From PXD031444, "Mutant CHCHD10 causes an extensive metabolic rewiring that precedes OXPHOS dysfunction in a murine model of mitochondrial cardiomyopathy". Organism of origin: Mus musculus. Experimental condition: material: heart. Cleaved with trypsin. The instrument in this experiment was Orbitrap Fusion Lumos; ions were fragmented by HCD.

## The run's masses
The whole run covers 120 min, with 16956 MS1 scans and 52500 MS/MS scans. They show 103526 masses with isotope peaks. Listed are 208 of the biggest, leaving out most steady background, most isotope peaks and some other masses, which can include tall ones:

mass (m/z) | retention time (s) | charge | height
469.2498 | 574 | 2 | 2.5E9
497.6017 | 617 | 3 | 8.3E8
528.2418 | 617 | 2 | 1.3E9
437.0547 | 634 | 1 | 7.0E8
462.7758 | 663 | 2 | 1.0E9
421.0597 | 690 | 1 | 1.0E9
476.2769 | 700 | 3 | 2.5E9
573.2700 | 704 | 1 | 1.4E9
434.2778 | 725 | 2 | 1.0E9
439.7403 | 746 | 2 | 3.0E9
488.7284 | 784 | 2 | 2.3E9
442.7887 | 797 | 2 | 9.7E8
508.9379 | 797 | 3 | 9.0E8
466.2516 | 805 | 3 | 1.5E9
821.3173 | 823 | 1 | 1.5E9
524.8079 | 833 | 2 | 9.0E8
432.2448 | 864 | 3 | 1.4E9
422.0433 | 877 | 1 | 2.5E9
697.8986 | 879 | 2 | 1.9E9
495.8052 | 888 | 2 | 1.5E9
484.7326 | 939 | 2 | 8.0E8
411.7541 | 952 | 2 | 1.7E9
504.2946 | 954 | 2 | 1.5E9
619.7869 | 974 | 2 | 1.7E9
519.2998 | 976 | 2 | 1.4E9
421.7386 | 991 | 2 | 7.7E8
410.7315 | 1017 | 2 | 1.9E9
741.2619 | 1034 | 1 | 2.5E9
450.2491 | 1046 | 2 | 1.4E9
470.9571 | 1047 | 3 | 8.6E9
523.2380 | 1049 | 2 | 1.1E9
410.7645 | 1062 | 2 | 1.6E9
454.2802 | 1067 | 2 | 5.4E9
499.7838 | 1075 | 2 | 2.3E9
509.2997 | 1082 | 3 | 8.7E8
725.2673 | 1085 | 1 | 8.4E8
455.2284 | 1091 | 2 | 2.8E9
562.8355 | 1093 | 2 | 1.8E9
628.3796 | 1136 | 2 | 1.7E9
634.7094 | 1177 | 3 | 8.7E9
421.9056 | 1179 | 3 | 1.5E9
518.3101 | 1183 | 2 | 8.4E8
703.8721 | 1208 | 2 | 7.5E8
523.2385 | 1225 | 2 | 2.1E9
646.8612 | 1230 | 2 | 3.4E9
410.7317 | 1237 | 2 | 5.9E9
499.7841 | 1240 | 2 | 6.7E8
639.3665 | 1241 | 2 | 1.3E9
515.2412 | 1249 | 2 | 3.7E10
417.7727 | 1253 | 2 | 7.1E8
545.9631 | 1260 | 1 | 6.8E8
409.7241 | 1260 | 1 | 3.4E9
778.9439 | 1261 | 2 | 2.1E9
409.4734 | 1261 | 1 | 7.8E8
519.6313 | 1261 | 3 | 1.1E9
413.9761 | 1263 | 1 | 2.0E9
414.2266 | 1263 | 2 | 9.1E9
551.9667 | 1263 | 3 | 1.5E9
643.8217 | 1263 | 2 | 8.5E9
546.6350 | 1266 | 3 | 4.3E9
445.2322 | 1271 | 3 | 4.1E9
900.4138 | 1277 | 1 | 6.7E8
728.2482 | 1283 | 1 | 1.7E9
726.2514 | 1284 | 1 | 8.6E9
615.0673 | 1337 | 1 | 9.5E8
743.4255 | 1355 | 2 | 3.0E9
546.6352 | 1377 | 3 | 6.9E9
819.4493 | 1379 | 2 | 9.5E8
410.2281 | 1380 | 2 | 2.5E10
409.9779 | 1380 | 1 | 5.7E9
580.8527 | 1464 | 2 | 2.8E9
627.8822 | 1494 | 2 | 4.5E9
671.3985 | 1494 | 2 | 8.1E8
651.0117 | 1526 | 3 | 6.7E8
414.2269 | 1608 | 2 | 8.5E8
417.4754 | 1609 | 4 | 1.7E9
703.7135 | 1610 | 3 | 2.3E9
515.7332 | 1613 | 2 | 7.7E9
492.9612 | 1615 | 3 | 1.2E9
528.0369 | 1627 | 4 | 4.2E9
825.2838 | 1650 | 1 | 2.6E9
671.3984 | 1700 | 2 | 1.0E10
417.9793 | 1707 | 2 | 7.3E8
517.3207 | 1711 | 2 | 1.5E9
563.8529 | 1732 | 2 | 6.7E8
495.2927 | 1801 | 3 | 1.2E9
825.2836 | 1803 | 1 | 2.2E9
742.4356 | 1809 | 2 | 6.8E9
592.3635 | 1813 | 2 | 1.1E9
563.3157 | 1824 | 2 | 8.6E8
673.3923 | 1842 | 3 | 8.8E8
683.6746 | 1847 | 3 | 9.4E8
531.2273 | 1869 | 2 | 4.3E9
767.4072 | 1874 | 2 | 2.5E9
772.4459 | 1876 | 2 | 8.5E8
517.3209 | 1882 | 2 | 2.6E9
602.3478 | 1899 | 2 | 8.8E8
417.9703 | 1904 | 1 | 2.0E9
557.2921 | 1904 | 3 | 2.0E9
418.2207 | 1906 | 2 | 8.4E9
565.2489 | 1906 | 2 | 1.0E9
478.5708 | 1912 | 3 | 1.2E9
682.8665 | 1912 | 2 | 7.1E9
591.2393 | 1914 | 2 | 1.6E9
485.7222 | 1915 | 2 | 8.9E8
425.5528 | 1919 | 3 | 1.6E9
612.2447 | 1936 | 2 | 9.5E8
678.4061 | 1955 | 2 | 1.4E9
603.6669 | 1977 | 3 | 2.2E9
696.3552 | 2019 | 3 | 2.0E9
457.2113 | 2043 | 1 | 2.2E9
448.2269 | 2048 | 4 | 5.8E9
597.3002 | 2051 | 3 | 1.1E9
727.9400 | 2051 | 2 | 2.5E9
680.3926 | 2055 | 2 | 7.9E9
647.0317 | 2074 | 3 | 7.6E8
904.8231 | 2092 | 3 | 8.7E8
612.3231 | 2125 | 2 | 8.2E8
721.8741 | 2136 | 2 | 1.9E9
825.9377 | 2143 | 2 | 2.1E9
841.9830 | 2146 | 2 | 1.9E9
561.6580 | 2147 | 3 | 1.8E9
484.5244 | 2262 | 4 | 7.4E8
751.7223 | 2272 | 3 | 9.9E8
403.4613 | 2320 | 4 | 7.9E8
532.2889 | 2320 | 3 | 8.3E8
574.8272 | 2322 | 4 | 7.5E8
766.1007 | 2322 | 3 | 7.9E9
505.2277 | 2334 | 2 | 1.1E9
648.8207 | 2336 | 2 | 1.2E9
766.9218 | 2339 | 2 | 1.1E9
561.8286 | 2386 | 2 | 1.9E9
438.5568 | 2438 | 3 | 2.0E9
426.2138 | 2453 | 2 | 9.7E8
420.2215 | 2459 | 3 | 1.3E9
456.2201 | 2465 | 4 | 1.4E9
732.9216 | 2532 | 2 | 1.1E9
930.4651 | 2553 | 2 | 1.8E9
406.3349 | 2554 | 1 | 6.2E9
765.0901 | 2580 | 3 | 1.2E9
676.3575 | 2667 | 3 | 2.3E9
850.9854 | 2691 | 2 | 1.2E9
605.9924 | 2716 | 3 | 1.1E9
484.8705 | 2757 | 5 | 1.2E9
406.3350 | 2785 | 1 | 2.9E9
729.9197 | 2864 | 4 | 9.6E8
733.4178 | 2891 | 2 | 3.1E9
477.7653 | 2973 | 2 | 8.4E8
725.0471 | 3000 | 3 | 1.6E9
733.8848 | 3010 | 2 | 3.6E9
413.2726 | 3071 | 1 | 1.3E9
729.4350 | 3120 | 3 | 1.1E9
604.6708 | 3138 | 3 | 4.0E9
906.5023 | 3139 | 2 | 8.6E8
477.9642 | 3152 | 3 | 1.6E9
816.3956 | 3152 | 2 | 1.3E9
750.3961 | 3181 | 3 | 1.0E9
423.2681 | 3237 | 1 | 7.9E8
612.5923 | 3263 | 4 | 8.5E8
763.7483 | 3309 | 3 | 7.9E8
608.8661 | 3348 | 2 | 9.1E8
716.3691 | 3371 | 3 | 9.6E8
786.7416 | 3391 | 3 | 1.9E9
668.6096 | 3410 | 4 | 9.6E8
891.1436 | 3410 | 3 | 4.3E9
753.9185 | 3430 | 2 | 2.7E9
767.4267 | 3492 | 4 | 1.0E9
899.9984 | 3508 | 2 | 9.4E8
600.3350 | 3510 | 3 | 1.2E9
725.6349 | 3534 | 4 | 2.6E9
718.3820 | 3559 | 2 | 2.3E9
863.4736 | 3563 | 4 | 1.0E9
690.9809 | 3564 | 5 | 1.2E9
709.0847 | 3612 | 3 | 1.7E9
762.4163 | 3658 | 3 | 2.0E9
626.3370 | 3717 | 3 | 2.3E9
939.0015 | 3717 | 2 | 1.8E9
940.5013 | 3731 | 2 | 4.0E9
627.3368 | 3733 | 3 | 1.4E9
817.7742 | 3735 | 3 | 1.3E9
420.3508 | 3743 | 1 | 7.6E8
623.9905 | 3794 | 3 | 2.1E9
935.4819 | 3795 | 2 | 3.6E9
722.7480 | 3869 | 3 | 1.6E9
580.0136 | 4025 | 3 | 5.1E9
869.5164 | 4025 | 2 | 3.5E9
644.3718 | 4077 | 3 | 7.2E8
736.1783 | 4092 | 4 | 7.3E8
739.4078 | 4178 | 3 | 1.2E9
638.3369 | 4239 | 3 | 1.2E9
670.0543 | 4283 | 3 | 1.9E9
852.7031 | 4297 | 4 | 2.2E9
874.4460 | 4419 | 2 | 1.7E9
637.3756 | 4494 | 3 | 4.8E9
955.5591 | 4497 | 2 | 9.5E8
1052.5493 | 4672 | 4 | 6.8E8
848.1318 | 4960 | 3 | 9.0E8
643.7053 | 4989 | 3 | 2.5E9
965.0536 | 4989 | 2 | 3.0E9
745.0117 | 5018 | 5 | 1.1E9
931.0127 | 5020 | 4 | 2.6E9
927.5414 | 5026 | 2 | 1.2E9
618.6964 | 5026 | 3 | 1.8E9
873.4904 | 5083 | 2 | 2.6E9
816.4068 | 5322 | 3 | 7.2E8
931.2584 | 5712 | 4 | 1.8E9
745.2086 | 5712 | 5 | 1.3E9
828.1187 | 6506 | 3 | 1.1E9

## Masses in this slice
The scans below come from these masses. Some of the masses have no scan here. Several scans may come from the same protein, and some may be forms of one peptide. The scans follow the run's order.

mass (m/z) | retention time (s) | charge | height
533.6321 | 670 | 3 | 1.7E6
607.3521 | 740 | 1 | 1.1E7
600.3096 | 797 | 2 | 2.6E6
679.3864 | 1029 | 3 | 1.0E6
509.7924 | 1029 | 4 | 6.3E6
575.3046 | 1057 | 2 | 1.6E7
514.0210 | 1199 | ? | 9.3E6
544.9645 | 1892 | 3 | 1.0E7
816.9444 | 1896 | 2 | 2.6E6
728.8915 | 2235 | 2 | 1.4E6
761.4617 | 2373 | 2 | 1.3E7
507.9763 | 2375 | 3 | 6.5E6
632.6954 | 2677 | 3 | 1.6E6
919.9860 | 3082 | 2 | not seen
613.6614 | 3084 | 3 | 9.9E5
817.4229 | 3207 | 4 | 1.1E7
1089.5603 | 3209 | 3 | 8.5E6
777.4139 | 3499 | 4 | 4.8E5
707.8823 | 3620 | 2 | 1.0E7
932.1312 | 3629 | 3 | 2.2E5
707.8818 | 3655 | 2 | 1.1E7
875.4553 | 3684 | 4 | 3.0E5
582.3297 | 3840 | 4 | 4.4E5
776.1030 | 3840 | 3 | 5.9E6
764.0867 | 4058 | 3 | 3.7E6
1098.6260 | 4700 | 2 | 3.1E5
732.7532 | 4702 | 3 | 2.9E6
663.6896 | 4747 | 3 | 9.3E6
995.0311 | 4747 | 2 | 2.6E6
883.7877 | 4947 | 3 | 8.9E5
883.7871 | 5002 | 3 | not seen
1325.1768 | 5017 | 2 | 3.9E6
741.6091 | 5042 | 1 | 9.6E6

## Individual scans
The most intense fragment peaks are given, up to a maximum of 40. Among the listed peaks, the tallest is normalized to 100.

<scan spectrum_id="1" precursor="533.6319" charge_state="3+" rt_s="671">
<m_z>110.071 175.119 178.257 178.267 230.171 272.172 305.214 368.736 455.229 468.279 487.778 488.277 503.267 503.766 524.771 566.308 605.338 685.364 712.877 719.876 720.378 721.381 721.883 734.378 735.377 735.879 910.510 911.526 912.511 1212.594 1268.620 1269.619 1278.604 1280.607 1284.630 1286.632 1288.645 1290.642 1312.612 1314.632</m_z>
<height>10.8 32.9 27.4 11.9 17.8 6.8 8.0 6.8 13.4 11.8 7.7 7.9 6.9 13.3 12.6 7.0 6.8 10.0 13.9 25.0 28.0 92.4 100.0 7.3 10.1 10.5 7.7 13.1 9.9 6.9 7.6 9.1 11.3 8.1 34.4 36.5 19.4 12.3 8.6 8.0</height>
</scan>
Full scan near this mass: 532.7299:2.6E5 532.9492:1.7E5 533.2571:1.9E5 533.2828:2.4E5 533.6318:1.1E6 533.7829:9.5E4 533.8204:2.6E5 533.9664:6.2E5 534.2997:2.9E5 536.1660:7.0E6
Shortlist:
* (tmtpro)-YHEEK(tmtpro)ER	90%
From: Splicing factor 3A subunit 3 (Sf3a3, Q9D554)
Assigned peaks: 110.071 = immonium H | 175.119 = y1 | 305.214 = whole tag | 368.736 = y3^2+ | 468.279 = b1 | 566.308 = y6^2+ | 605.338 = b2 | 734.378 = b3

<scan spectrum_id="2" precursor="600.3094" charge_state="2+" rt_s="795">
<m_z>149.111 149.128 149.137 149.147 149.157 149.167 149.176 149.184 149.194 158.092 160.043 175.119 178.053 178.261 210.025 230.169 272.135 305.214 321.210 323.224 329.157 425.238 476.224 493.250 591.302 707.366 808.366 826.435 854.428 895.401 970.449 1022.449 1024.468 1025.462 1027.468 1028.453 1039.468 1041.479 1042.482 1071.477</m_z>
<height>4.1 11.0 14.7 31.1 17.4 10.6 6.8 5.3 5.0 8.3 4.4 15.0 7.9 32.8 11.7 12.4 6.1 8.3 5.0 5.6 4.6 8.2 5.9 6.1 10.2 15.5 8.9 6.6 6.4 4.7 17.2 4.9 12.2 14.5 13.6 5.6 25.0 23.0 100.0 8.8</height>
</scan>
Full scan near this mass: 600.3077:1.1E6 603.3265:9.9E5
Shortlist:
* (tmtpro)-SGSGNFGGGR	80%
From: Heterogeneous nuclear ribonucleoprotein A1 (Hnrnpa1, P49312), if the peptide is right
Assigned peaks: 158.092 = y1-NH3 | 175.119 = y1 | 272.135 = y3-NH3 | 305.214 = whole tag | 329.157 = y4-NH3 | 476.224 = y5-NH3 | 493.250 = y5 | 591.302 = parent-H2O^2+ | 707.366 = b5 | 808.366 = y9 | 826.435 = a6 | 854.428 = b6

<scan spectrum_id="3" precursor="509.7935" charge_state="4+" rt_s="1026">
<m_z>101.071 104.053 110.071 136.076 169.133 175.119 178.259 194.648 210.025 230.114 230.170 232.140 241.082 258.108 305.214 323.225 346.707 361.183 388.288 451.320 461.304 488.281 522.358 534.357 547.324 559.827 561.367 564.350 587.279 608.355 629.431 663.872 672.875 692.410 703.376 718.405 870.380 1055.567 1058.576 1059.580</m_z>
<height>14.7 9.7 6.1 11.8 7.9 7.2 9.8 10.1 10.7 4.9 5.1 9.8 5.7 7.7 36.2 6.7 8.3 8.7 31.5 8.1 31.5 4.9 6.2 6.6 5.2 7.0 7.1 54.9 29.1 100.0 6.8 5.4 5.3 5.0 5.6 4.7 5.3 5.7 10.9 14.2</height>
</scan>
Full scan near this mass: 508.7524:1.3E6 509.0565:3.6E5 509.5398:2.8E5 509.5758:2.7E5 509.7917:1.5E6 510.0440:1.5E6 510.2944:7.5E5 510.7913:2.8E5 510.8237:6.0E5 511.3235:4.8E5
Shortlist:
* MK(tmtpro)QEPVK(tmtpro)PEEGR	99%
From: Transforming protein RhoA (Rhoa, Q9QUI0)
Assigned peaks: 101.071 = immonium Q | 104.053 = immonium M | 175.119 = y1 | 230.114 = internal-QE-CO | 232.140 = y2 | 258.108 = internal-QE | 305.214 = whole tag | 346.707 = b3^2+ | 361.183 = y3 | 547.324 = b2-NH3 | 559.827 = y7^2+ | 561.367 = internal-K(tmtpro)Q | 564.350 = b2 | 587.279 = y5 | 608.355 = y8^2+ | 629.431 = internal-PVK(tmtpro) | 663.872 = y9-H2O^2+ | 672.875 = y9^2+ | 692.410 = b3

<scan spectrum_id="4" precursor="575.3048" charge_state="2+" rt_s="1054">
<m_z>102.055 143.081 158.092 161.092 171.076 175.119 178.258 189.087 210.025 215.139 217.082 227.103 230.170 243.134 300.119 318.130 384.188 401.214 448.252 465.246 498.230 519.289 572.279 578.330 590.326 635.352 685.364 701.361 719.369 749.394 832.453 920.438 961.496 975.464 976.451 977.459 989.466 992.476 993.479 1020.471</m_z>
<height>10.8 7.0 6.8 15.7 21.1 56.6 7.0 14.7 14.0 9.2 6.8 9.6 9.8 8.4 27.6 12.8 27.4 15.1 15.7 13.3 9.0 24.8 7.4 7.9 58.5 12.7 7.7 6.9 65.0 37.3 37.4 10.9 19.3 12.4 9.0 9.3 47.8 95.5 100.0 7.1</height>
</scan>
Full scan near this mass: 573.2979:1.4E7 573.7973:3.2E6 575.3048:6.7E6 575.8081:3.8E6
Shortlist:
* (tmtpro)-C(cam)LGNPER	99%
From: V-type proton ATPase catalytic subunit A (Atp6v1a, P50516)
Assigned peaks: 102.055 = immonium E | 158.092 = y1-NH3 | 175.119 = y1 | 384.188 = y3-NH3 | 401.214 = y3 | 465.246 = b1 | 498.230 = y4-NH3 | 572.279 = y5 | 578.330 = b2 | 635.352 = b3 | 685.364 = y6 | 749.394 = b4

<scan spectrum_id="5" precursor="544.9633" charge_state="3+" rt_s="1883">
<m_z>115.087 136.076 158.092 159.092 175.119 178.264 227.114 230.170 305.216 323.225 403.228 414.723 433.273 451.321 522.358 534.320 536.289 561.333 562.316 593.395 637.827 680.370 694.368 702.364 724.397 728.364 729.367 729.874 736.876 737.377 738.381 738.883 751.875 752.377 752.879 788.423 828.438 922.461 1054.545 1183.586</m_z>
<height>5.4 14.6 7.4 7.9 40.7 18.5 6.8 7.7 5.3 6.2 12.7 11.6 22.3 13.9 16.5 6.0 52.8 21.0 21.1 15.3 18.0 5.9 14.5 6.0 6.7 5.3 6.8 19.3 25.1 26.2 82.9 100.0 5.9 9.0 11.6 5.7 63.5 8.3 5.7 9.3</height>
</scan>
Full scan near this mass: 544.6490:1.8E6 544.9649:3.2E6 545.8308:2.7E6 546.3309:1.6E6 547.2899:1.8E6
Shortlist:
* (tmtpro)-QESRPGEWLAR	99%
From: Protein HTATIP2 (Htatip2, Q9Z2G9)
Assigned peaks: 158.092 = y1-NH3 | 159.092 = immonium W | 175.119 = y1 | 305.216 = whole tag | 403.228 = b4^2+ | 414.723 = y7^2+ | 433.273 = b1 | 534.320 = a2 | 536.289 = y9^2+ | 562.316 = b2 | 637.827 = b8^2+ | 694.368 = b9^2+ | 788.423 = b4-NH3 | 828.438 = y7 | 1054.545 = y9-NH3 | 1183.586 = y10-NH3

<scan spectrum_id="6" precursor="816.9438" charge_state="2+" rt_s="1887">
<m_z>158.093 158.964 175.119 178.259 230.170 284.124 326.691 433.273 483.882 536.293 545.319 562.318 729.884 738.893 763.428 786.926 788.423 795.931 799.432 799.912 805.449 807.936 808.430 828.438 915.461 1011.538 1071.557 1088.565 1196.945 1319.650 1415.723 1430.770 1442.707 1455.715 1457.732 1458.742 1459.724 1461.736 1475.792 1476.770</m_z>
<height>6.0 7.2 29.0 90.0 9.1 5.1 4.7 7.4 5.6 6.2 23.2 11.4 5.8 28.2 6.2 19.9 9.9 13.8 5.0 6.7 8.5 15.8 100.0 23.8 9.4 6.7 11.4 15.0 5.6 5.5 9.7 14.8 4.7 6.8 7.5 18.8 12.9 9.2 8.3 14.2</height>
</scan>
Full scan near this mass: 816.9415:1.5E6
The same neutral mass as scan 5, in a different charge state and at about the same time. Shared peaks include that scan's b1, b2, y1, y7 and y9^2+.
Shortlist:
* (tmtpro)-QESRPGEWLAR	99%
From: Protein HTATIP2 (Htatip2, Q9Z2G9)
Assigned peaks: 158.093 = y1-NH3 | 175.119 = y1 | 284.124 = internal-PGE | 433.273 = b1 | 536.293 = y9^2+ | 545.319 = y4 | 562.318 = b2 | 729.884 = b10^2+ | 788.423 = b4-NH3 | 805.449 = b4 | 807.936 = parent-H2O^2+ | 808.430 = parent-NH3^2+ | 828.438 = y7 | 1071.557 = y9 | 1088.565 = b7

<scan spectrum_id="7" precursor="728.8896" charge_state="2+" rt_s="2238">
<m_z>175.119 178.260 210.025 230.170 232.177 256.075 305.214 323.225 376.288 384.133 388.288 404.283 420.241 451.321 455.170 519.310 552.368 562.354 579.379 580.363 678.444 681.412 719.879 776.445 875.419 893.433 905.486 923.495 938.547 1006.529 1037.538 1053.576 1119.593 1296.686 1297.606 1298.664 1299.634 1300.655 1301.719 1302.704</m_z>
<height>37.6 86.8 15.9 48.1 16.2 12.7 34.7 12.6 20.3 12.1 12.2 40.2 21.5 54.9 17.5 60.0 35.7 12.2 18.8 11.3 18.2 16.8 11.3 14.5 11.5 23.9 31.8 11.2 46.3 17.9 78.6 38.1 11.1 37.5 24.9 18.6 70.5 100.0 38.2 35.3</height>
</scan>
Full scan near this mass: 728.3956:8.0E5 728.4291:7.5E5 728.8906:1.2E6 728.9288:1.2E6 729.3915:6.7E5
Shortlist:
* (tmtpro)-DNGGASSILYR	99%
From: Beta-2-syntrophin (Sntb2, Q61235)
Assigned peaks: 175.119 = y1 | 305.214 = whole tag | 420.241 = b1 | 719.879 = parent-H2O^2+ | 875.419 = b7-H2O | 893.433 = b7 | 905.486 = y9-H2O | 923.495 = y9 | 1037.538 = y10 | 1119.593 = b9

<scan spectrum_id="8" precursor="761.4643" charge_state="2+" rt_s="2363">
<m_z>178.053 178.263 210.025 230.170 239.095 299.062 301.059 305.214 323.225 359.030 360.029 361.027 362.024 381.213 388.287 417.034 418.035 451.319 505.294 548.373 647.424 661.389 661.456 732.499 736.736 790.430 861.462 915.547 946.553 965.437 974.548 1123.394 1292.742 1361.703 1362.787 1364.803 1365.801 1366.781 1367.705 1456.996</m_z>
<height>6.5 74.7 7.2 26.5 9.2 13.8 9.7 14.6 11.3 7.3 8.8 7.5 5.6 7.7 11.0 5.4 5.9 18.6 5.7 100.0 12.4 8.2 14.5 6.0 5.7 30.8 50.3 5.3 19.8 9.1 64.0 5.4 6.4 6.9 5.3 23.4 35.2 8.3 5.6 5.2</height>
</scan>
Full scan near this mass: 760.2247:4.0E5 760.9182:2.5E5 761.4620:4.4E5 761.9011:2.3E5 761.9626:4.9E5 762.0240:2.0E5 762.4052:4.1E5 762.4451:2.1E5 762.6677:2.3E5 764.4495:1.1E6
Shortlist:
* (ac)-ADK(tmtpro)EALPK(tmtpro)	99%
From: Protein HTATIP2 (Htatip2, Q9Z2G9)
Assigned peaks: 305.214 = whole tag | 451.319 = y1 | 548.373 = y2 | 647.424 = y6^2+ | 661.389 = b3 | 661.456 = y3 | 732.499 = y4 | 790.430 = b4 | 861.462 = b5 | 946.553 = a6 | 974.548 = b6

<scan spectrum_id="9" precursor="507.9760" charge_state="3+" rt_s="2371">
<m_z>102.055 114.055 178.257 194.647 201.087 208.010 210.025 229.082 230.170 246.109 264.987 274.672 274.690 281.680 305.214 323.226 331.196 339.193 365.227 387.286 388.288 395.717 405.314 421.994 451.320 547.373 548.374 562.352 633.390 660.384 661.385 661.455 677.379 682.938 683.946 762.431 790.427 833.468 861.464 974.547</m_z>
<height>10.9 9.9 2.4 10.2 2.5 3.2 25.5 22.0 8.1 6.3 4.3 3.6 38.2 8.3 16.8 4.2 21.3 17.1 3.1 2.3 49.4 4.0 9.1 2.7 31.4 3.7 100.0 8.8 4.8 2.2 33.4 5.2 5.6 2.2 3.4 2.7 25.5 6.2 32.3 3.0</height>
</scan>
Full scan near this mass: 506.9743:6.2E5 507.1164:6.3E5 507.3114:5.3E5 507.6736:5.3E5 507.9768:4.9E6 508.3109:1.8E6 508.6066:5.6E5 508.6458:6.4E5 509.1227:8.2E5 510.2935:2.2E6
Same neutral mass as scan 8, in a different charge state and at about the same time. Recurring here: that scan's b3, b4, b5, b6, y1, y2 and y3.
Shortlist:
* (ac)-ADK(tmtpro)EALPK(tmtpro)	99%
From: Protein HTATIP2 (Htatip2, Q9Z2G9)
Assigned peaks: 102.055 = immonium E | 114.055 = b1 | 201.087 = a2 | 229.082 = b2 | 274.690 = y2^2+ | 305.214 = whole tag | 331.196 = b3^2+ | 395.717 = b4^2+ | 451.320 = y1 | 548.374 = y2 | 562.352 = internal-K(tmtpro)E | 633.390 = a3 | 661.385 = b3 | 661.455 = y3 | 677.379 = internal-DK(tmtpro)E | 762.431 = a4 | 790.427 = b4 | 833.468 = a5 | 861.464 = b5 | 974.547 = b6

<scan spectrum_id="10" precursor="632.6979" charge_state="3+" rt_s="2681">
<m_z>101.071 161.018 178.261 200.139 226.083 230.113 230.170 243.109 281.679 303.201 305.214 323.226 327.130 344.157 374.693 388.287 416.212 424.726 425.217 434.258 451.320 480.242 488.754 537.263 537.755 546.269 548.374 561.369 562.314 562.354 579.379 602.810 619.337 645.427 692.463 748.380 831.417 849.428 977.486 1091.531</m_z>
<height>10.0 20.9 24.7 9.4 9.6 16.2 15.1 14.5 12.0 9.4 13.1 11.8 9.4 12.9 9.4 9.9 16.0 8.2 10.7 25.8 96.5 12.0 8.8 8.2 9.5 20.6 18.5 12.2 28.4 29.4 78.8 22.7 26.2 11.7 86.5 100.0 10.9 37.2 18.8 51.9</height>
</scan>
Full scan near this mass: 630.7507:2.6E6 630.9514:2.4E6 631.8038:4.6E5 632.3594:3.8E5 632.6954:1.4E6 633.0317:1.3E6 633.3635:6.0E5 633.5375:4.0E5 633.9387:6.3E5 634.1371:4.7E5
Shortlist:
* (tmtpro)-EQGETQNILQK(tmtpro)	99%
From: Plasma kallikrein (Klkb1, P26262)
Assigned peaks: 101.071 = immonium Q | 230.113 = internal-TQ | 243.109 = internal-QN | 281.679 = y2-NH3^2+ | 305.214 = whole tag | 344.157 = internal-TQN | 434.258 = b1 | 451.320 = y1 | 561.369 = y2-H2O | 562.314 = b2 | 562.354 = y2-NH3 | 579.379 = y2 | 619.337 = b3 | 692.463 = y3 | 748.380 = b4 | 831.417 = b5-H2O | 849.428 = b5 | 977.486 = b6 | 1091.531 = b7

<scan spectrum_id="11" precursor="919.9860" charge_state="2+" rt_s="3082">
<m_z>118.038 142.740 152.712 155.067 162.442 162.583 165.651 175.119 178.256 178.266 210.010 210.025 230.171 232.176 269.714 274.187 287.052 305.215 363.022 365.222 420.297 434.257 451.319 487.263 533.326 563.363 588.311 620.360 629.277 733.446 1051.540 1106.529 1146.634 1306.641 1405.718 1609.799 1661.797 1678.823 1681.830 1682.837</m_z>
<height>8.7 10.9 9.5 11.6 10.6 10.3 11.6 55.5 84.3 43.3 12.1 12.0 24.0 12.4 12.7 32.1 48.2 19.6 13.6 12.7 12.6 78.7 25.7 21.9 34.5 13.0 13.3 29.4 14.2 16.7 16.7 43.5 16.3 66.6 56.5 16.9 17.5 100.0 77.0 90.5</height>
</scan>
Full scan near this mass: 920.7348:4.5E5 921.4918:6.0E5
Shortlist:
* (tmtpro)-EVSLGC(cam)TLSGQEVR	99%
From: Beta-2-syntrophin (Sntb2, Q61235)
Assigned peaks: 175.119 = y1 | 274.187 = y2 | 305.215 = whole tag | 434.257 = b1 | 533.326 = b2 | 588.311 = y5 | 620.360 = b3 | 733.446 = b4 | 1051.540 = b7 | 1106.529 = y10 | 1306.641 = y12 | 1405.718 = y13

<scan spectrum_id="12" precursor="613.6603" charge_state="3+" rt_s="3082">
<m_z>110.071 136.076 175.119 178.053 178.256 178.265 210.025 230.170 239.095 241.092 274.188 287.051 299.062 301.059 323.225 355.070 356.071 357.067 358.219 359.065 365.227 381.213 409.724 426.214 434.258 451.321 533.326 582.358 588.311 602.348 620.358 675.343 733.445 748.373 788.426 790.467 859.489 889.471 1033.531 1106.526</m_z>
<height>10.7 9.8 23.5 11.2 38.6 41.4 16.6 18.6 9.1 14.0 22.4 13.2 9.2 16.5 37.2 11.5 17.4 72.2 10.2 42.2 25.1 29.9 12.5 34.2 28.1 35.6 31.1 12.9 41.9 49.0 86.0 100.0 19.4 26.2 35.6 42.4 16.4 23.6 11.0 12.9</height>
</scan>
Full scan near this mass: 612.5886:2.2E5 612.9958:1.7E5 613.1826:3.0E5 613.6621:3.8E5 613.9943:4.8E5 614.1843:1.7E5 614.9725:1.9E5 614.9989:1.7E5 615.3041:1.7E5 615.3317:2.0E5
Same neutral mass as scan 11, at another charge and at about the same time. Recurring here: that scan's b1, b2, b3, b4, y1, y2, y5 and y10.
Shortlist:
* (tmtpro)-EVSLGC(cam)TLSGQEVR	99%
From: Beta-2-syntrophin (Sntb2, Q61235)
Assigned peaks: 175.119 = y1 | 274.188 = y2 | 434.258 = b1 | 533.326 = b2 | 588.311 = y5 | 602.348 = b3-H2O | 620.358 = b3 | 675.343 = y6 | 733.445 = b4 | 788.426 = y7 | 790.467 = b5 | 889.471 = y8 | 1033.531 = b7-H2O | 1106.526 = y10

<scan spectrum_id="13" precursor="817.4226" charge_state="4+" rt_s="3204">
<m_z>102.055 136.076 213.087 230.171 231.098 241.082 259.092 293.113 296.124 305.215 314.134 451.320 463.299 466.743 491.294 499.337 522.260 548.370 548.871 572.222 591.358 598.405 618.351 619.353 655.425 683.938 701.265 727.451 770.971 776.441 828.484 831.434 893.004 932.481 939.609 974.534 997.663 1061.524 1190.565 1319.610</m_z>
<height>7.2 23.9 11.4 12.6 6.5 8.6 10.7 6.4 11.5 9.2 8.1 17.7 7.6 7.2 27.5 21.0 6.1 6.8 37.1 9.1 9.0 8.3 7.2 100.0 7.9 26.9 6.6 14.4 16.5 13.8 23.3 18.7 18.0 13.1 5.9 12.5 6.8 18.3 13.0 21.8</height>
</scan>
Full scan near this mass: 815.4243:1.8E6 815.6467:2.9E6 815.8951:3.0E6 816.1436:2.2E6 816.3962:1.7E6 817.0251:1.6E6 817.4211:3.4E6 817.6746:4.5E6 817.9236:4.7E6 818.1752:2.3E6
Shortlist:
* (tmtpro)-WQPDTEEEYEDSSGNVVNK(tmtpro)K(tmtpro)	99%
From: Splicing factor 3A subunit 3 (Sf3a3, Q9D554)
Assigned peaks: 102.055 = immonium E | 136.076 = immonium Y | 213.087 = internal-PD | 231.098 = internal-TE | 241.082 = internal-EE-H2O | 259.092 = internal-EE | 293.113 = internal-EY | 296.124 = internal-PDT-H2O | 305.215 = whole tag | 314.134 = internal-PDT | 451.320 = y1 | 463.299 = a1 | 491.294 = b1 | 499.337 = y3^2+ | 548.871 = y4^2+ | 572.222 = internal-PDTEE | 591.358 = a2 | 598.405 = y5^2+ | 619.353 = b2 | 655.425 = y6^2+ | 683.938 = y7^2+ | 701.265 = internal-PDTEEE | 727.451 = y8^2+ | 770.971 = y9^2+ | 828.484 = y10^2+ | 831.434 = b4 | 893.004 = y11^2+ | 932.481 = b5 | 974.534 = y12^2+ | 997.663 = y3 | 1061.524 = b6 | 1190.565 = b7 | 1319.610 = b8

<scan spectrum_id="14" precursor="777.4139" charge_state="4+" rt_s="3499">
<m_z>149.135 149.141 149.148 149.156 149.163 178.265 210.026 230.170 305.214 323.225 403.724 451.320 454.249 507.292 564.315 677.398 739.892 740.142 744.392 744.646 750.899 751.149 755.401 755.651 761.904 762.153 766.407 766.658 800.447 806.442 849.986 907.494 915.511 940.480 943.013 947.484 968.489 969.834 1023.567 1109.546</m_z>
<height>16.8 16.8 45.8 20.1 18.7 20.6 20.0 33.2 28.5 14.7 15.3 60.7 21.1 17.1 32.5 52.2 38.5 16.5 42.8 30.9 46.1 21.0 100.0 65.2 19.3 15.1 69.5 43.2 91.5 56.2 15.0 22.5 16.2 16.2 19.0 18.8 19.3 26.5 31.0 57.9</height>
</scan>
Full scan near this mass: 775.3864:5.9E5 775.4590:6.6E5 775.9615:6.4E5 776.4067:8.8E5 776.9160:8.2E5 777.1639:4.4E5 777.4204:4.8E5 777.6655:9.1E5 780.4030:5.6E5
Shortlist:
* (tmtpro)-AMGIETSDIADVPSDTSK(tmtpro)NDK(tmtpro)	99%
From: 1-phosphatidylinositol 4,5-bisphosphate phosphodiesterase (Plcb4, Q91UZ1)
Assigned peaks: 305.214 = whole tag | 451.320 = y1 | 507.292 = b2 | 564.315 = b3 | 677.398 = b4 | 800.447 = y9^2+ | 806.442 = b5 | 849.986 = y10^2+ | 907.494 = b6 | 943.013 = y12^2+ | 1109.546 = b8

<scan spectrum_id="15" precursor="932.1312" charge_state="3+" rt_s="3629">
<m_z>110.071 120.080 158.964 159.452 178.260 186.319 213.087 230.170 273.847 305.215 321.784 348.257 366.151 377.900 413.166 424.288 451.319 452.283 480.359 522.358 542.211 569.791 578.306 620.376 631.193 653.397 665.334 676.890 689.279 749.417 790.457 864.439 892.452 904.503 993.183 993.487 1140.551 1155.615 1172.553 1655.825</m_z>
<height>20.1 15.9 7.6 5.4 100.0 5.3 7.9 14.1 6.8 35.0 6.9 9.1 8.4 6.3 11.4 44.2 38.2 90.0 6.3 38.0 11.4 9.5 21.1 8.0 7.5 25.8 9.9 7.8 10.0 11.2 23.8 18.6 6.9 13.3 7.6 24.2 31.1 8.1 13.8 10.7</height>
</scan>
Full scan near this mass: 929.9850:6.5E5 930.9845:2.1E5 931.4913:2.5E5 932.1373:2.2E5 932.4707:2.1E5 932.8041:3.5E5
Shortlist:
* (tmtpro)-FPAEDEFPDLSSHNNHMAK(tmtpro)	99%
From: Creatine kinase B-type (Ckb, Q04447)
Assigned peaks: 110.071 = immonium H | 120.080 = immonium F | 213.087 = internal-PD | 305.215 = whole tag | 366.151 = internal-HNN | 413.166 = internal-PAED | 424.288 = a1 | 451.319 = y1 | 452.283 = b1 | 522.358 = y2 | 542.211 = internal-PAEDE | 569.791 = y7-NH3^2+ | 578.306 = y7^2+ | 620.376 = b3 | 653.397 = y3 | 665.334 = y9^2+ | 689.279 = internal-PAEDEF | 749.417 = b4 | 790.457 = y4 | 864.439 = b5 | 892.452 = y13-H2O^2+ | 904.503 = y5 | 993.487 = b6 | 1140.551 = b7 | 1155.615 = y7 | 1172.553 = b18^2+

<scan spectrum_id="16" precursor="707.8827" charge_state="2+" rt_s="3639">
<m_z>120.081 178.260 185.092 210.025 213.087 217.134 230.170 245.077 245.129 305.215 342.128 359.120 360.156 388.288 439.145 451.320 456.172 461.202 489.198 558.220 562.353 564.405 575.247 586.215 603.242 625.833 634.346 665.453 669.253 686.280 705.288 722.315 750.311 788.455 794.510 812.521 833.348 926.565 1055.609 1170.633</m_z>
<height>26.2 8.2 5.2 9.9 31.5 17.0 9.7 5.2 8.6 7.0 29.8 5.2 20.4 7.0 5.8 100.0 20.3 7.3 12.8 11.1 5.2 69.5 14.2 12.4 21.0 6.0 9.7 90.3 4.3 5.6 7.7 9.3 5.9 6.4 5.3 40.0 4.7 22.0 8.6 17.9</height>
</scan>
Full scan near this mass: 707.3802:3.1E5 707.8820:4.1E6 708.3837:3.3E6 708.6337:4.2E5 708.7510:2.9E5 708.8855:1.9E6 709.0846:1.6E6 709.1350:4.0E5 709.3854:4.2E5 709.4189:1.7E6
Shortlist:
* FPDENFTLK(tmtpro)	99%
From: Peptidyl-prolyl cis-trans isomerase F, mitochondrial (Ppif, Q99KR7)
Assigned peaks: 120.081 = immonium F | 185.092 = internal-PD-CO | 213.087 = internal-PD | 217.134 = a2 | 245.077 = internal-DE | 245.129 = b2 | 305.215 = whole tag | 342.128 = internal-PDE | 359.120 = internal-DEN | 360.156 = b3 | 451.320 = y1 | 456.172 = internal-PDEN | 461.202 = a4 | 489.198 = b4 | 564.405 = y2 | 575.247 = a5 | 586.215 = b5-NH3 | 603.242 = b5 | 625.833 = y8-NH3^2+ | 634.346 = y8^2+ | 665.453 = y3 | 722.315 = a6 | 750.311 = b6 | 794.510 = y4-H2O | 812.521 = y4 | 833.348 = b7-H2O | 926.565 = y5 | 1055.609 = y6 | 1170.633 = y7

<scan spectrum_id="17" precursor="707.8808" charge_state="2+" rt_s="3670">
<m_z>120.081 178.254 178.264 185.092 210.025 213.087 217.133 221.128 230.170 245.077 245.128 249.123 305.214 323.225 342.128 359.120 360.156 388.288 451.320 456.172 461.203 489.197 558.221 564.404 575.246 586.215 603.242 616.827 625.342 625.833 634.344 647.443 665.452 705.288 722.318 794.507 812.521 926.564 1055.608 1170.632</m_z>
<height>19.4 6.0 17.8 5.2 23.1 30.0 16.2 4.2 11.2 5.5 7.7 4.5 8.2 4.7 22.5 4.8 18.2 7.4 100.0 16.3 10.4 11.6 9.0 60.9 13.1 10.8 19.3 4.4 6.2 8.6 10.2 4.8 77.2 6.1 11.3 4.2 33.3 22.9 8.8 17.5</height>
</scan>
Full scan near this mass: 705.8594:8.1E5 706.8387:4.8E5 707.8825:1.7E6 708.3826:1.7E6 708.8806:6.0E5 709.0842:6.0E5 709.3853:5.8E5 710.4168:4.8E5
Same precursor as scan 16. Shared peaks include that scan's y1, y2, y3, y4, y5, y6, y7 and y8^2+.
Shortlist:
* FPDENFTLK(tmtpro)	99%
From: Peptidyl-prolyl cis-trans isomerase F, mitochondrial (Ppif, Q99KR7)
Assigned peaks: 120.081 = immonium F | 185.092 = internal-PD-CO | 213.087 = internal-PD | 217.133 = a2 | 221.128 = internal-FT-CO | 245.077 = internal-DE | 245.128 = b2 | 249.123 = internal-FT | 305.214 = whole tag | 342.128 = internal-PDE | 359.120 = internal-DEN | 360.156 = b3 | 451.320 = y1 | 456.172 = internal-PDEN | 461.203 = a4 | 489.197 = b4 | 564.404 = y2 | 575.246 = a5 | 586.215 = b5-NH3 | 603.242 = b5 | 625.342 = y8-H2O^2+ | 625.833 = y8-NH3^2+ | 634.344 = y8^2+ | 647.443 = y3-H2O | 665.452 = y3 | 794.507 = y4-H2O | 812.521 = y4 | 926.564 = y5 | 1055.608 = y6 | 1170.632 = y7

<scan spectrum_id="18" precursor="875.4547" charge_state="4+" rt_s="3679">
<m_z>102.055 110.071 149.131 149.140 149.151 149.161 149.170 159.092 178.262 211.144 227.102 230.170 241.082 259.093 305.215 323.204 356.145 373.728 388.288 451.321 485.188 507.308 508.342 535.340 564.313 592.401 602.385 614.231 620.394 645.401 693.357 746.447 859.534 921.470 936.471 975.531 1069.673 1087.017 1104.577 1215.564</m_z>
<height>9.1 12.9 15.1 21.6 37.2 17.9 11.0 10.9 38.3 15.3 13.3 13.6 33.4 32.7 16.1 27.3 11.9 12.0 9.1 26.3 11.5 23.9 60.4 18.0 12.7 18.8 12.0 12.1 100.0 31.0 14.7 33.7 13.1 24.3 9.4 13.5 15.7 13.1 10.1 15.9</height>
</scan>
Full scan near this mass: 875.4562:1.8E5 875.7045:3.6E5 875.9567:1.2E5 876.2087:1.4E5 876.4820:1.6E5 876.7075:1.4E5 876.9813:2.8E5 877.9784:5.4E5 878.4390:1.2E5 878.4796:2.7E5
Shortlist:
* (tmtpro)-C(cam)VELDC(cam)WDGK(tmtpro)GEDQEPIITHGK(tmtpro)	99%
From: 1-phosphatidylinositol 4,5-bisphosphate phosphodiesterase (Plcb4, Q91UZ1)
Assigned peaks: 102.055 = immonium E | 110.071 = immonium H | 159.092 = immonium W | 211.144 = internal-PI | 227.102 = internal-EP | 305.215 = whole tag | 323.204 = y3^2+ | 373.728 = y4^2+ | 451.321 = y1 | 508.342 = y2 | 535.340 = y7^2+ | 564.313 = b2 | 645.401 = y3 | 693.357 = b3 | 746.447 = y4 | 859.534 = y5 | 921.470 = b5 | 936.471 = b10^2+ | 1069.673 = y7 | 1087.017 = b13^2+ | 1215.564 = b15^2+

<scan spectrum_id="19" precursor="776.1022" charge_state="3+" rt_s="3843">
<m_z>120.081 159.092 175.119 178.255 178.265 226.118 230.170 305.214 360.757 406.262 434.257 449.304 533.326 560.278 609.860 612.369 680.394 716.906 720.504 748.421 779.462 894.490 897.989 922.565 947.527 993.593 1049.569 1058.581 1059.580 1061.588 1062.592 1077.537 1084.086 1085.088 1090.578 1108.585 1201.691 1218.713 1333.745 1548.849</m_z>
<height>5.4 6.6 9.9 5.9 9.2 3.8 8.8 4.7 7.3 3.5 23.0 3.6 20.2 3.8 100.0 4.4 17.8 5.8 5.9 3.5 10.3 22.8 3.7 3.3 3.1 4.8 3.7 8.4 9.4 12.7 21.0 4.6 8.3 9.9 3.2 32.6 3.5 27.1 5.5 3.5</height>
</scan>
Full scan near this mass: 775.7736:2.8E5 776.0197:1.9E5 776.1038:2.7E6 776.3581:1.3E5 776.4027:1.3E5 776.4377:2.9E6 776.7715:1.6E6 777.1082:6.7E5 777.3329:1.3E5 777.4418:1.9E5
Shortlist:
* (tmtpro)-EVFVDVDPQASDK(tmtpro)LR	99%
From: Protein arginine methyltransferase NDUFAF7, mitochondrial (Ndufaf7, Q9CWG8)
Assigned peaks: 120.081 = immonium F | 175.119 = y1 | 226.118 = internal-PQ | 305.214 = whole tag | 360.757 = y3^2+ | 406.262 = a1 | 434.257 = b1 | 533.326 = b2 | 609.860 = y8^2+ | 680.394 = b3 | 716.906 = y10^2+ | 720.504 = y3 | 779.462 = b4 | 894.490 = b5 | 922.565 = y5 | 993.593 = y6 | 1090.578 = b7-H2O | 1108.585 = b7 | 1201.691 = y8-NH3 | 1218.713 = y8 | 1333.745 = y9

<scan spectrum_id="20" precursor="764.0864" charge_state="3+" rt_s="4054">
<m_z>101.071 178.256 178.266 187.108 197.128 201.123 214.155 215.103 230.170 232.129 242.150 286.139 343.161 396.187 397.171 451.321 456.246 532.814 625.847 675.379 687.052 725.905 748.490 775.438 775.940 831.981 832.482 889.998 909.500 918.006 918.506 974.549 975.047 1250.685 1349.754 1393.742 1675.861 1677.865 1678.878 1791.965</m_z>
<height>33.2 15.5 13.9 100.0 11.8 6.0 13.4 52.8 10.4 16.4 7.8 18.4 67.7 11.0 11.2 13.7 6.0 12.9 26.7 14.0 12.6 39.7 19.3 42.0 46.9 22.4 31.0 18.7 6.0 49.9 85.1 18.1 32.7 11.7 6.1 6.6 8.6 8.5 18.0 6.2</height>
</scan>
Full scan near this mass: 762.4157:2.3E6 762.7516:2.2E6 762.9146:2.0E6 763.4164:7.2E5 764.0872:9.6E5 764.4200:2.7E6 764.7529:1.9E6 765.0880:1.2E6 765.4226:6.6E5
Shortlist:
* DVQIGDIVTVGEC(cam)RPLSK(tmtpro)	99%
From: Small ribosomal subunit protein uS17 (Rps11, P62281)
Assigned peaks: 101.071 = immonium Q | 187.108 = a2 | 201.123 = internal-VT | 214.155 = internal-QI-CO | 215.103 = b2 | 242.150 = internal-QI | 286.139 = internal-IGD | 343.161 = b3 | 451.321 = y1 | 456.246 = b4 | 532.814 = y6^2+ | 625.847 = y8^2+ | 675.379 = y9^2+ | 725.905 = y10^2+ | 748.490 = y4 | 775.438 = y11^2+ | 775.940 = y11^2+ iso1 | 831.981 = y12^2+ | 832.482 = y12^2+ iso1 | 909.500 = y14-NH3^2+ | 918.006 = y14^2+ | 918.506 = y14^2+ iso1 | 974.549 = y15^2+ | 975.047 = y15^2+ iso1 | 1250.685 = y8 | 1349.754 = y9

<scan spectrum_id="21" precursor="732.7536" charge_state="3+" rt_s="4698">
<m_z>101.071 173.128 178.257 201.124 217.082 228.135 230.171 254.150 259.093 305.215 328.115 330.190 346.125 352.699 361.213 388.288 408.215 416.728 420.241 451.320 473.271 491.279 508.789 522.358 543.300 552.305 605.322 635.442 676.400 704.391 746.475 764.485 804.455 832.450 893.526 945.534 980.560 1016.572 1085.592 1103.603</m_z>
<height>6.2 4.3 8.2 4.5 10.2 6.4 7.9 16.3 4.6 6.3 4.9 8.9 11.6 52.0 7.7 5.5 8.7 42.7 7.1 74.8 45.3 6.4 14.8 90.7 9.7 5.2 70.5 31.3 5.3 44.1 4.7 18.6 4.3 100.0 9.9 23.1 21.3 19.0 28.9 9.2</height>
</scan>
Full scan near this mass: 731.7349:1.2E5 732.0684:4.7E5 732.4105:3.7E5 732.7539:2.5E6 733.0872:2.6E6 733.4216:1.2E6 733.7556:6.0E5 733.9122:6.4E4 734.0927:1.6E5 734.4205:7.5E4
Shortlist:
* (tmtpro)-DANVQIASISEELAK(tmtpro)	99%
From: Trafficking kinesin-binding protein 1 (Trak1, Q6PD31)
Assigned peaks: 101.071 = immonium Q | 173.128 = internal-SI-CO | 201.124 = internal-SI | 217.082 = internal-SE | 228.135 = internal-VQ | 259.093 = internal-EE | 305.215 = whole tag | 328.115 = internal-SEE-H2O | 346.125 = internal-SEE | 420.241 = b1 | 451.320 = y1 | 473.271 = b2-H2O | 491.279 = b2 | 522.358 = y2 | 605.322 = b3 | 635.442 = y3 | 676.400 = a4 | 704.391 = b4 | 746.475 = y4-H2O | 764.485 = y4 | 804.455 = a5 | 832.450 = b5 | 893.526 = y5 | 945.534 = b6 | 980.560 = y6 | 1016.572 = b7 | 1085.592 = b8-H2O | 1103.603 = b8

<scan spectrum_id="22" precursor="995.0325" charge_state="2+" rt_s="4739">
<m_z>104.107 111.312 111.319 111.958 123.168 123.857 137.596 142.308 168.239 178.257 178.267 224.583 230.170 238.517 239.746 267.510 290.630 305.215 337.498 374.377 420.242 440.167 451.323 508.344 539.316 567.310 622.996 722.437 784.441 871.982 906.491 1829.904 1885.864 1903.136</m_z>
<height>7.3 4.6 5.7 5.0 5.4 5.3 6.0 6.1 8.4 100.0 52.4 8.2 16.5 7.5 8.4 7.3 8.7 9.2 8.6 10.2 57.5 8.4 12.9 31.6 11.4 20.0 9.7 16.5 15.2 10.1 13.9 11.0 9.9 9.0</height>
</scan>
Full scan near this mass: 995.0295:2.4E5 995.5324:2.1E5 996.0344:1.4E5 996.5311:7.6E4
Shortlist:
* (tmtpro)-DFPELTMEVDGK(tmtpro)	99%
From: V-type proton ATPase catalytic subunit A (Atp6v1a, P50516)
Assigned peaks: 305.215 = whole tag | 420.242 = b1 | 451.323 = y1 | 508.344 = y2 | 539.316 = a2 | 567.310 = b2 | 722.437 = y4 | 906.491 = b5

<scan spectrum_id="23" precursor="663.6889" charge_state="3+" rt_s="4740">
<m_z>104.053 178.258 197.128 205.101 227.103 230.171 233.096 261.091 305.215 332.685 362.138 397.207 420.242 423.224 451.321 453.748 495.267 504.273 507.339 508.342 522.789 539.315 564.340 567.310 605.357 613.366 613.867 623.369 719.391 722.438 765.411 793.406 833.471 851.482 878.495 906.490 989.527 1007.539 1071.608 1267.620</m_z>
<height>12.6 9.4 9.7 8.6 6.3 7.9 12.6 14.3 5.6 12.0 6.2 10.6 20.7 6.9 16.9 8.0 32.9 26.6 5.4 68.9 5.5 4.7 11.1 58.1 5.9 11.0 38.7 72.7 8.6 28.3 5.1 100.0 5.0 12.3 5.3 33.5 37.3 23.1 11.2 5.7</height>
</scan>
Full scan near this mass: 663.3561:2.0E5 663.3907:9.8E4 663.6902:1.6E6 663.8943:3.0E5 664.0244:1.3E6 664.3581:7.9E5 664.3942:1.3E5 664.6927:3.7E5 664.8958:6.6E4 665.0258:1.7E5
The same neutral mass as scan 22, at another charge and at about the same time. Shared peaks include that scan's b1, b2, b5, y1, y2 and y4.
Shortlist:
* (tmtpro)-DFPELTMEVDGK(tmtpro)	99%
From: V-type proton ATPase catalytic subunit A (Atp6v1a, P50516)
Assigned peaks: 104.053 = immonium M | 205.101 = internal-TM-CO | 227.103 = internal-PE | 233.096 = internal-TM | 261.091 = internal-ME | 305.215 = whole tag | 362.138 = internal-TME | 420.242 = b1 | 451.321 = y1 | 508.342 = y2 | 539.315 = a2 | 567.310 = b2 | 605.357 = y3-H2O | 623.369 = y3 | 722.438 = y4 | 765.411 = a4 | 793.406 = b4 | 833.471 = y5-H2O | 851.482 = y5 | 878.495 = a5 | 906.490 = b5 | 989.527 = b6-H2O | 1007.539 = b6 | 1267.620 = b8

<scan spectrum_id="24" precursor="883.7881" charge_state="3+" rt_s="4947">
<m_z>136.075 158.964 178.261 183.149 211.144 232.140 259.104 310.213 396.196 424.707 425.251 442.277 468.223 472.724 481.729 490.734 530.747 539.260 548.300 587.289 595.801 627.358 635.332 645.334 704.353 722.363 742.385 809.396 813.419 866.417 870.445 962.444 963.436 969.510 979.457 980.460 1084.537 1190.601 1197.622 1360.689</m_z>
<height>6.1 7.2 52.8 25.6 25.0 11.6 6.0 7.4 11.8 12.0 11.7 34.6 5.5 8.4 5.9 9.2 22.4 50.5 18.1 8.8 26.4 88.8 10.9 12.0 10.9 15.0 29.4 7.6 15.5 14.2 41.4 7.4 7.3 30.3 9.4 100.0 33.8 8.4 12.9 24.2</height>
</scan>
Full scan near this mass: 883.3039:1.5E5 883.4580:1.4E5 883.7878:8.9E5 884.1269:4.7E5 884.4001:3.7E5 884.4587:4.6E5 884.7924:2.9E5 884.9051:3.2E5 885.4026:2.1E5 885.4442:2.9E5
Shortlist:
* (tmtpro)-GAN(deam)SSSGNPLVYLDVGADGQPLGR	95%
From: Peptidyl-prolyl cis-trans isomerase F, mitochondrial (Ppif, Q99KR7)
Assigned peaks: 136.075 = immonium Y | 183.149 = internal-PL-CO | 211.144 = internal-PL | 232.140 = y2 | 259.104 = internal-SGN | 310.213 = internal-PLV | 425.251 = y4-NH3 | 442.277 = y4 | 548.300 = b3 | 627.358 = y6 | 635.332 = b4 | 704.353 = b5-H2O | 722.363 = b5 | 742.385 = y7 | 809.396 = b6 | 813.419 = y8 | 866.417 = b7 | 870.445 = y9 | 962.444 = b8-H2O | 963.436 = b8-NH3 | 969.510 = y10 | 980.460 = b8 | 1084.537 = y11 | 1190.601 = b10 | 1197.622 = y12 | 1360.689 = y13

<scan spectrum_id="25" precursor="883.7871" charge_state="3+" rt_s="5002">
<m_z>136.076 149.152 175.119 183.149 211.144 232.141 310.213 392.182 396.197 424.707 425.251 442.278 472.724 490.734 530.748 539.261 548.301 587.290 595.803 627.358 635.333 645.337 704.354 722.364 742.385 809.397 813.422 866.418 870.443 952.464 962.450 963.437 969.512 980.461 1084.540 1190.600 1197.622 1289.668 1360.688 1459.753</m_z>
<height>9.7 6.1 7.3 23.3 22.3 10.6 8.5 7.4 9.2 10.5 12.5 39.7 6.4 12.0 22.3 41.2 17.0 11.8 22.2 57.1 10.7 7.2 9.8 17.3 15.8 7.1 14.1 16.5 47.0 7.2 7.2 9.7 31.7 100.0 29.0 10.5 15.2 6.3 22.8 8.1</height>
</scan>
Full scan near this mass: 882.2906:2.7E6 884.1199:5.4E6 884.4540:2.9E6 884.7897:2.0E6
Same precursor as scan 24. Shared peaks include that scan's y6, y7, y8, y9, y10, y11, y12 and y13.
Shortlist:
* (tmtpro)-GAN(deam)SSSGNPLVYLDVGADGQPLGR	95%
From: Peptidyl-prolyl cis-trans isomerase F, mitochondrial (Ppif, Q99KR7)
Assigned peaks: 136.076 = immonium Y | 175.119 = y1 | 183.149 = internal-PL-CO | 211.144 = internal-PL | 232.141 = y2 | 310.213 = internal-PLV | 392.182 = internal-YLD | 425.251 = y4-NH3 | 442.278 = y4 | 548.301 = b3 | 627.358 = y6 | 635.333 = b4 | 704.354 = b5-H2O | 722.364 = b5 | 742.385 = y7 | 809.397 = b6 | 813.422 = y8 | 866.418 = b7 | 870.443 = y9 | 952.464 = a8 | 962.450 = b8-H2O | 963.437 = b8-NH3 | 969.512 = y10 | 980.461 = b8 | 1084.540 = y11 | 1190.600 = b10 | 1197.622 = y12 | 1289.668 = b11 | 1360.688 = y13 | 1459.753 = y14

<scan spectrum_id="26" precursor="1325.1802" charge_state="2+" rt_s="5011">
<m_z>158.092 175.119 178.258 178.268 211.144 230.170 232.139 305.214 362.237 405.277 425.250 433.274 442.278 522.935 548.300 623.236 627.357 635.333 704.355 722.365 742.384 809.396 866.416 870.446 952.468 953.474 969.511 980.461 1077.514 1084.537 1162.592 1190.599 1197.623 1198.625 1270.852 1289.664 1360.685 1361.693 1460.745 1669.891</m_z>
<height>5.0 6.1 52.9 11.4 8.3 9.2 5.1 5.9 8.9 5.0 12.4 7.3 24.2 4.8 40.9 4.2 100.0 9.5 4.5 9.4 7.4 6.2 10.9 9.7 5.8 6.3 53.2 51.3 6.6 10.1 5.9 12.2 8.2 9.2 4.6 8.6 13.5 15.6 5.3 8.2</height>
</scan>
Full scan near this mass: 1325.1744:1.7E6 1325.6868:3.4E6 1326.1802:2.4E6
The same neutral mass as scan 24, at another charge. The peaks in common include scan 24's y4, y6, y7, y9, y10, y11, y12 and y13.
Shortlist:
* (tmtpro)-GAN(deam)SSSGNPLVYLDVGADGQPLGR	99%
From: Peptidyl-prolyl cis-trans isomerase F, mitochondrial (Ppif, Q99KR7)
Assigned peaks: 158.092 = y1-NH3 | 175.119 = y1 | 211.144 = internal-PL | 232.139 = y2 | 305.214 = whole tag | 362.237 = b1 | 405.277 = a2 | 425.250 = y4-NH3 | 433.274 = b2 | 442.278 = y4 | 548.300 = b3 | 627.357 = y6 | 635.333 = b4 | 704.355 = b5-H2O | 722.365 = b5 | 742.384 = y7 | 809.396 = b6 | 866.416 = b7 | 870.446 = y9 | 952.468 = a8 | 953.474 = a8 iso1 | 969.511 = y10 | 980.461 = b8 | 1077.514 = b9 | 1084.537 = y11 | 1190.599 = b10 | 1197.623 = y12 | 1198.625 = y12 iso1 | 1289.664 = b11 | 1360.685 = y13 | 1361.693 = y13 iso1 | 1669.891 = y16

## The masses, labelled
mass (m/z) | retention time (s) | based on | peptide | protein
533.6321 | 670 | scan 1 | (tmtpro)-YHEEK(tmtpro)ER | Sf3a3
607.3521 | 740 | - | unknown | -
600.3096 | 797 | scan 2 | (tmtpro)-SGSGNFGGGR (uncertain) | Hnrnpa1, if the peptide is right
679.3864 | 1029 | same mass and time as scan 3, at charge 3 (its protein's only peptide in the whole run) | MK(tmtpro)QEPVK(tmtpro)PEEGR | Rhoa (rests on one peptide)
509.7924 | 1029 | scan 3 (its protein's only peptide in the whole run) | MK(tmtpro)QEPVK(tmtpro)PEEGR | Rhoa (rests on one peptide)
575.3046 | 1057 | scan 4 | (tmtpro)-C(cam)LGNPER | Atp6v1a
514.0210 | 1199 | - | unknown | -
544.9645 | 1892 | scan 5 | (tmtpro)-QESRPGEWLAR | Htatip2
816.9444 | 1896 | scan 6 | (tmtpro)-QESRPGEWLAR | Htatip2
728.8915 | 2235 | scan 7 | (tmtpro)-DNGGASSILYR | Sntb2
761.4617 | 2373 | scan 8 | (ac)-ADK(tmtpro)EALPK(tmtpro) | Htatip2
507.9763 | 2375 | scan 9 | (ac)-ADK(tmtpro)EALPK(tmtpro) | Htatip2
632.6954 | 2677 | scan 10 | (tmtpro)-EQGETQNILQK(tmtpro) | Klkb1
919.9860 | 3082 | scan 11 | (tmtpro)-EVSLGC(cam)TLSGQEVR | Sntb2
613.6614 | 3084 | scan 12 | (tmtpro)-EVSLGC(cam)TLSGQEVR | Sntb2
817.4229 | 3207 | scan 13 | (tmtpro)-WQPDTEEEYEDSSGNVVNK(tmtpro)K(tmtpro) | Sf3a3
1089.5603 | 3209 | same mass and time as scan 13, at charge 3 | (tmtpro)-WQPDTEEEYEDSSGNVVNK(tmtpro)K(tmtpro) | Sf3a3
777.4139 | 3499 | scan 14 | (tmtpro)-AMGIETSDIADVPSDTSK(tmtpro)NDK(tmtpro) | Plcb4
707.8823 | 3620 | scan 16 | FPDENFTLK(tmtpro) | Ppif
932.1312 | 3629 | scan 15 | (tmtpro)-FPAEDEFPDLSSHNNHMAK(tmtpro) | Ckb
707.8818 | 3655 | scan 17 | FPDENFTLK(tmtpro) | Ppif
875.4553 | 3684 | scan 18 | (tmtpro)-C(cam)VELDC(cam)WDGK(tmtpro)GEDQEPIITHGK(tmtpro) | Plcb4
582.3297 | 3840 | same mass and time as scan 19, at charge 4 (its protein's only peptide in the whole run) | (tmtpro)-EVFVDVDPQASDK(tmtpro)LR | Ndufaf7 (rests on one peptide)
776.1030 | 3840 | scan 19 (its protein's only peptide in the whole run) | (tmtpro)-EVFVDVDPQASDK(tmtpro)LR | Ndufaf7 (rests on one peptide)
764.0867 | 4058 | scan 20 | DVQIGDIVTVGEC(cam)RPLSK(tmtpro) | Rps11
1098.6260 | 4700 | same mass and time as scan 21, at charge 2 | (tmtpro)-DANVQIASISEELAK(tmtpro) | Trak1
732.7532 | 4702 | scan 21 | (tmtpro)-DANVQIASISEELAK(tmtpro) | Trak1
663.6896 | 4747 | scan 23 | (tmtpro)-DFPELTMEVDGK(tmtpro) | Atp6v1a
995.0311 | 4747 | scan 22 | (tmtpro)-DFPELTMEVDGK(tmtpro) | Atp6v1a
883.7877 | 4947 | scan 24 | (tmtpro)-GAN(deam)SSSGNPLVYLDVGADGQPLGR | Ppif
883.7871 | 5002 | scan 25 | (tmtpro)-GAN(deam)SSSGNPLVYLDVGADGQPLGR | Ppif
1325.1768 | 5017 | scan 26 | (tmtpro)-GAN(deam)SSSGNPLVYLDVGADGQPLGR | Ppif
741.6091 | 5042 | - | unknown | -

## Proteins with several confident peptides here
- Scans 1 and 13: 2 peptides of Splicing factor 3A subunit 3 (Sf3a3, Q9D554). These scans cover residues 11-17 and 471-490 of its 501 residues.
- Scans 4, 22 and 23: 2 peptides of V-type proton ATPase catalytic subunit A (Atp6v1a, P50516). These scans cover residues 290-301 and 394-400 of its 617 residues.
- Scans 5, 6, 8 and 9: 2 peptides of Protein HTATIP2 (Htatip2, Q9Z2G9). These scans cover residues 2-9 and 175-185 of its 242 residues.
- Scans 7, 11 and 12: 2 peptides of Beta-2-syntrophin (Sntb2, Q61235). These scans cover residues 425-438 and 452-462 of its 520 residues.
- Scans 14 and 18: 2 peptides of 1-phosphatidylinositol 4,5-bisphosphate phosphodiesterase (Plcb4, Q91UZ1). These scans cover residues 356-377 and 854-874 of its 1175 residues.
- Scans 16, 17, 24, 25 and 26: 2 peptides of Peptidyl-prolyl cis-trans isomerase F, mitochondrial (Ppif, Q99KR7). These scans cover residues 37-60 and 124-132 of its 206 residues.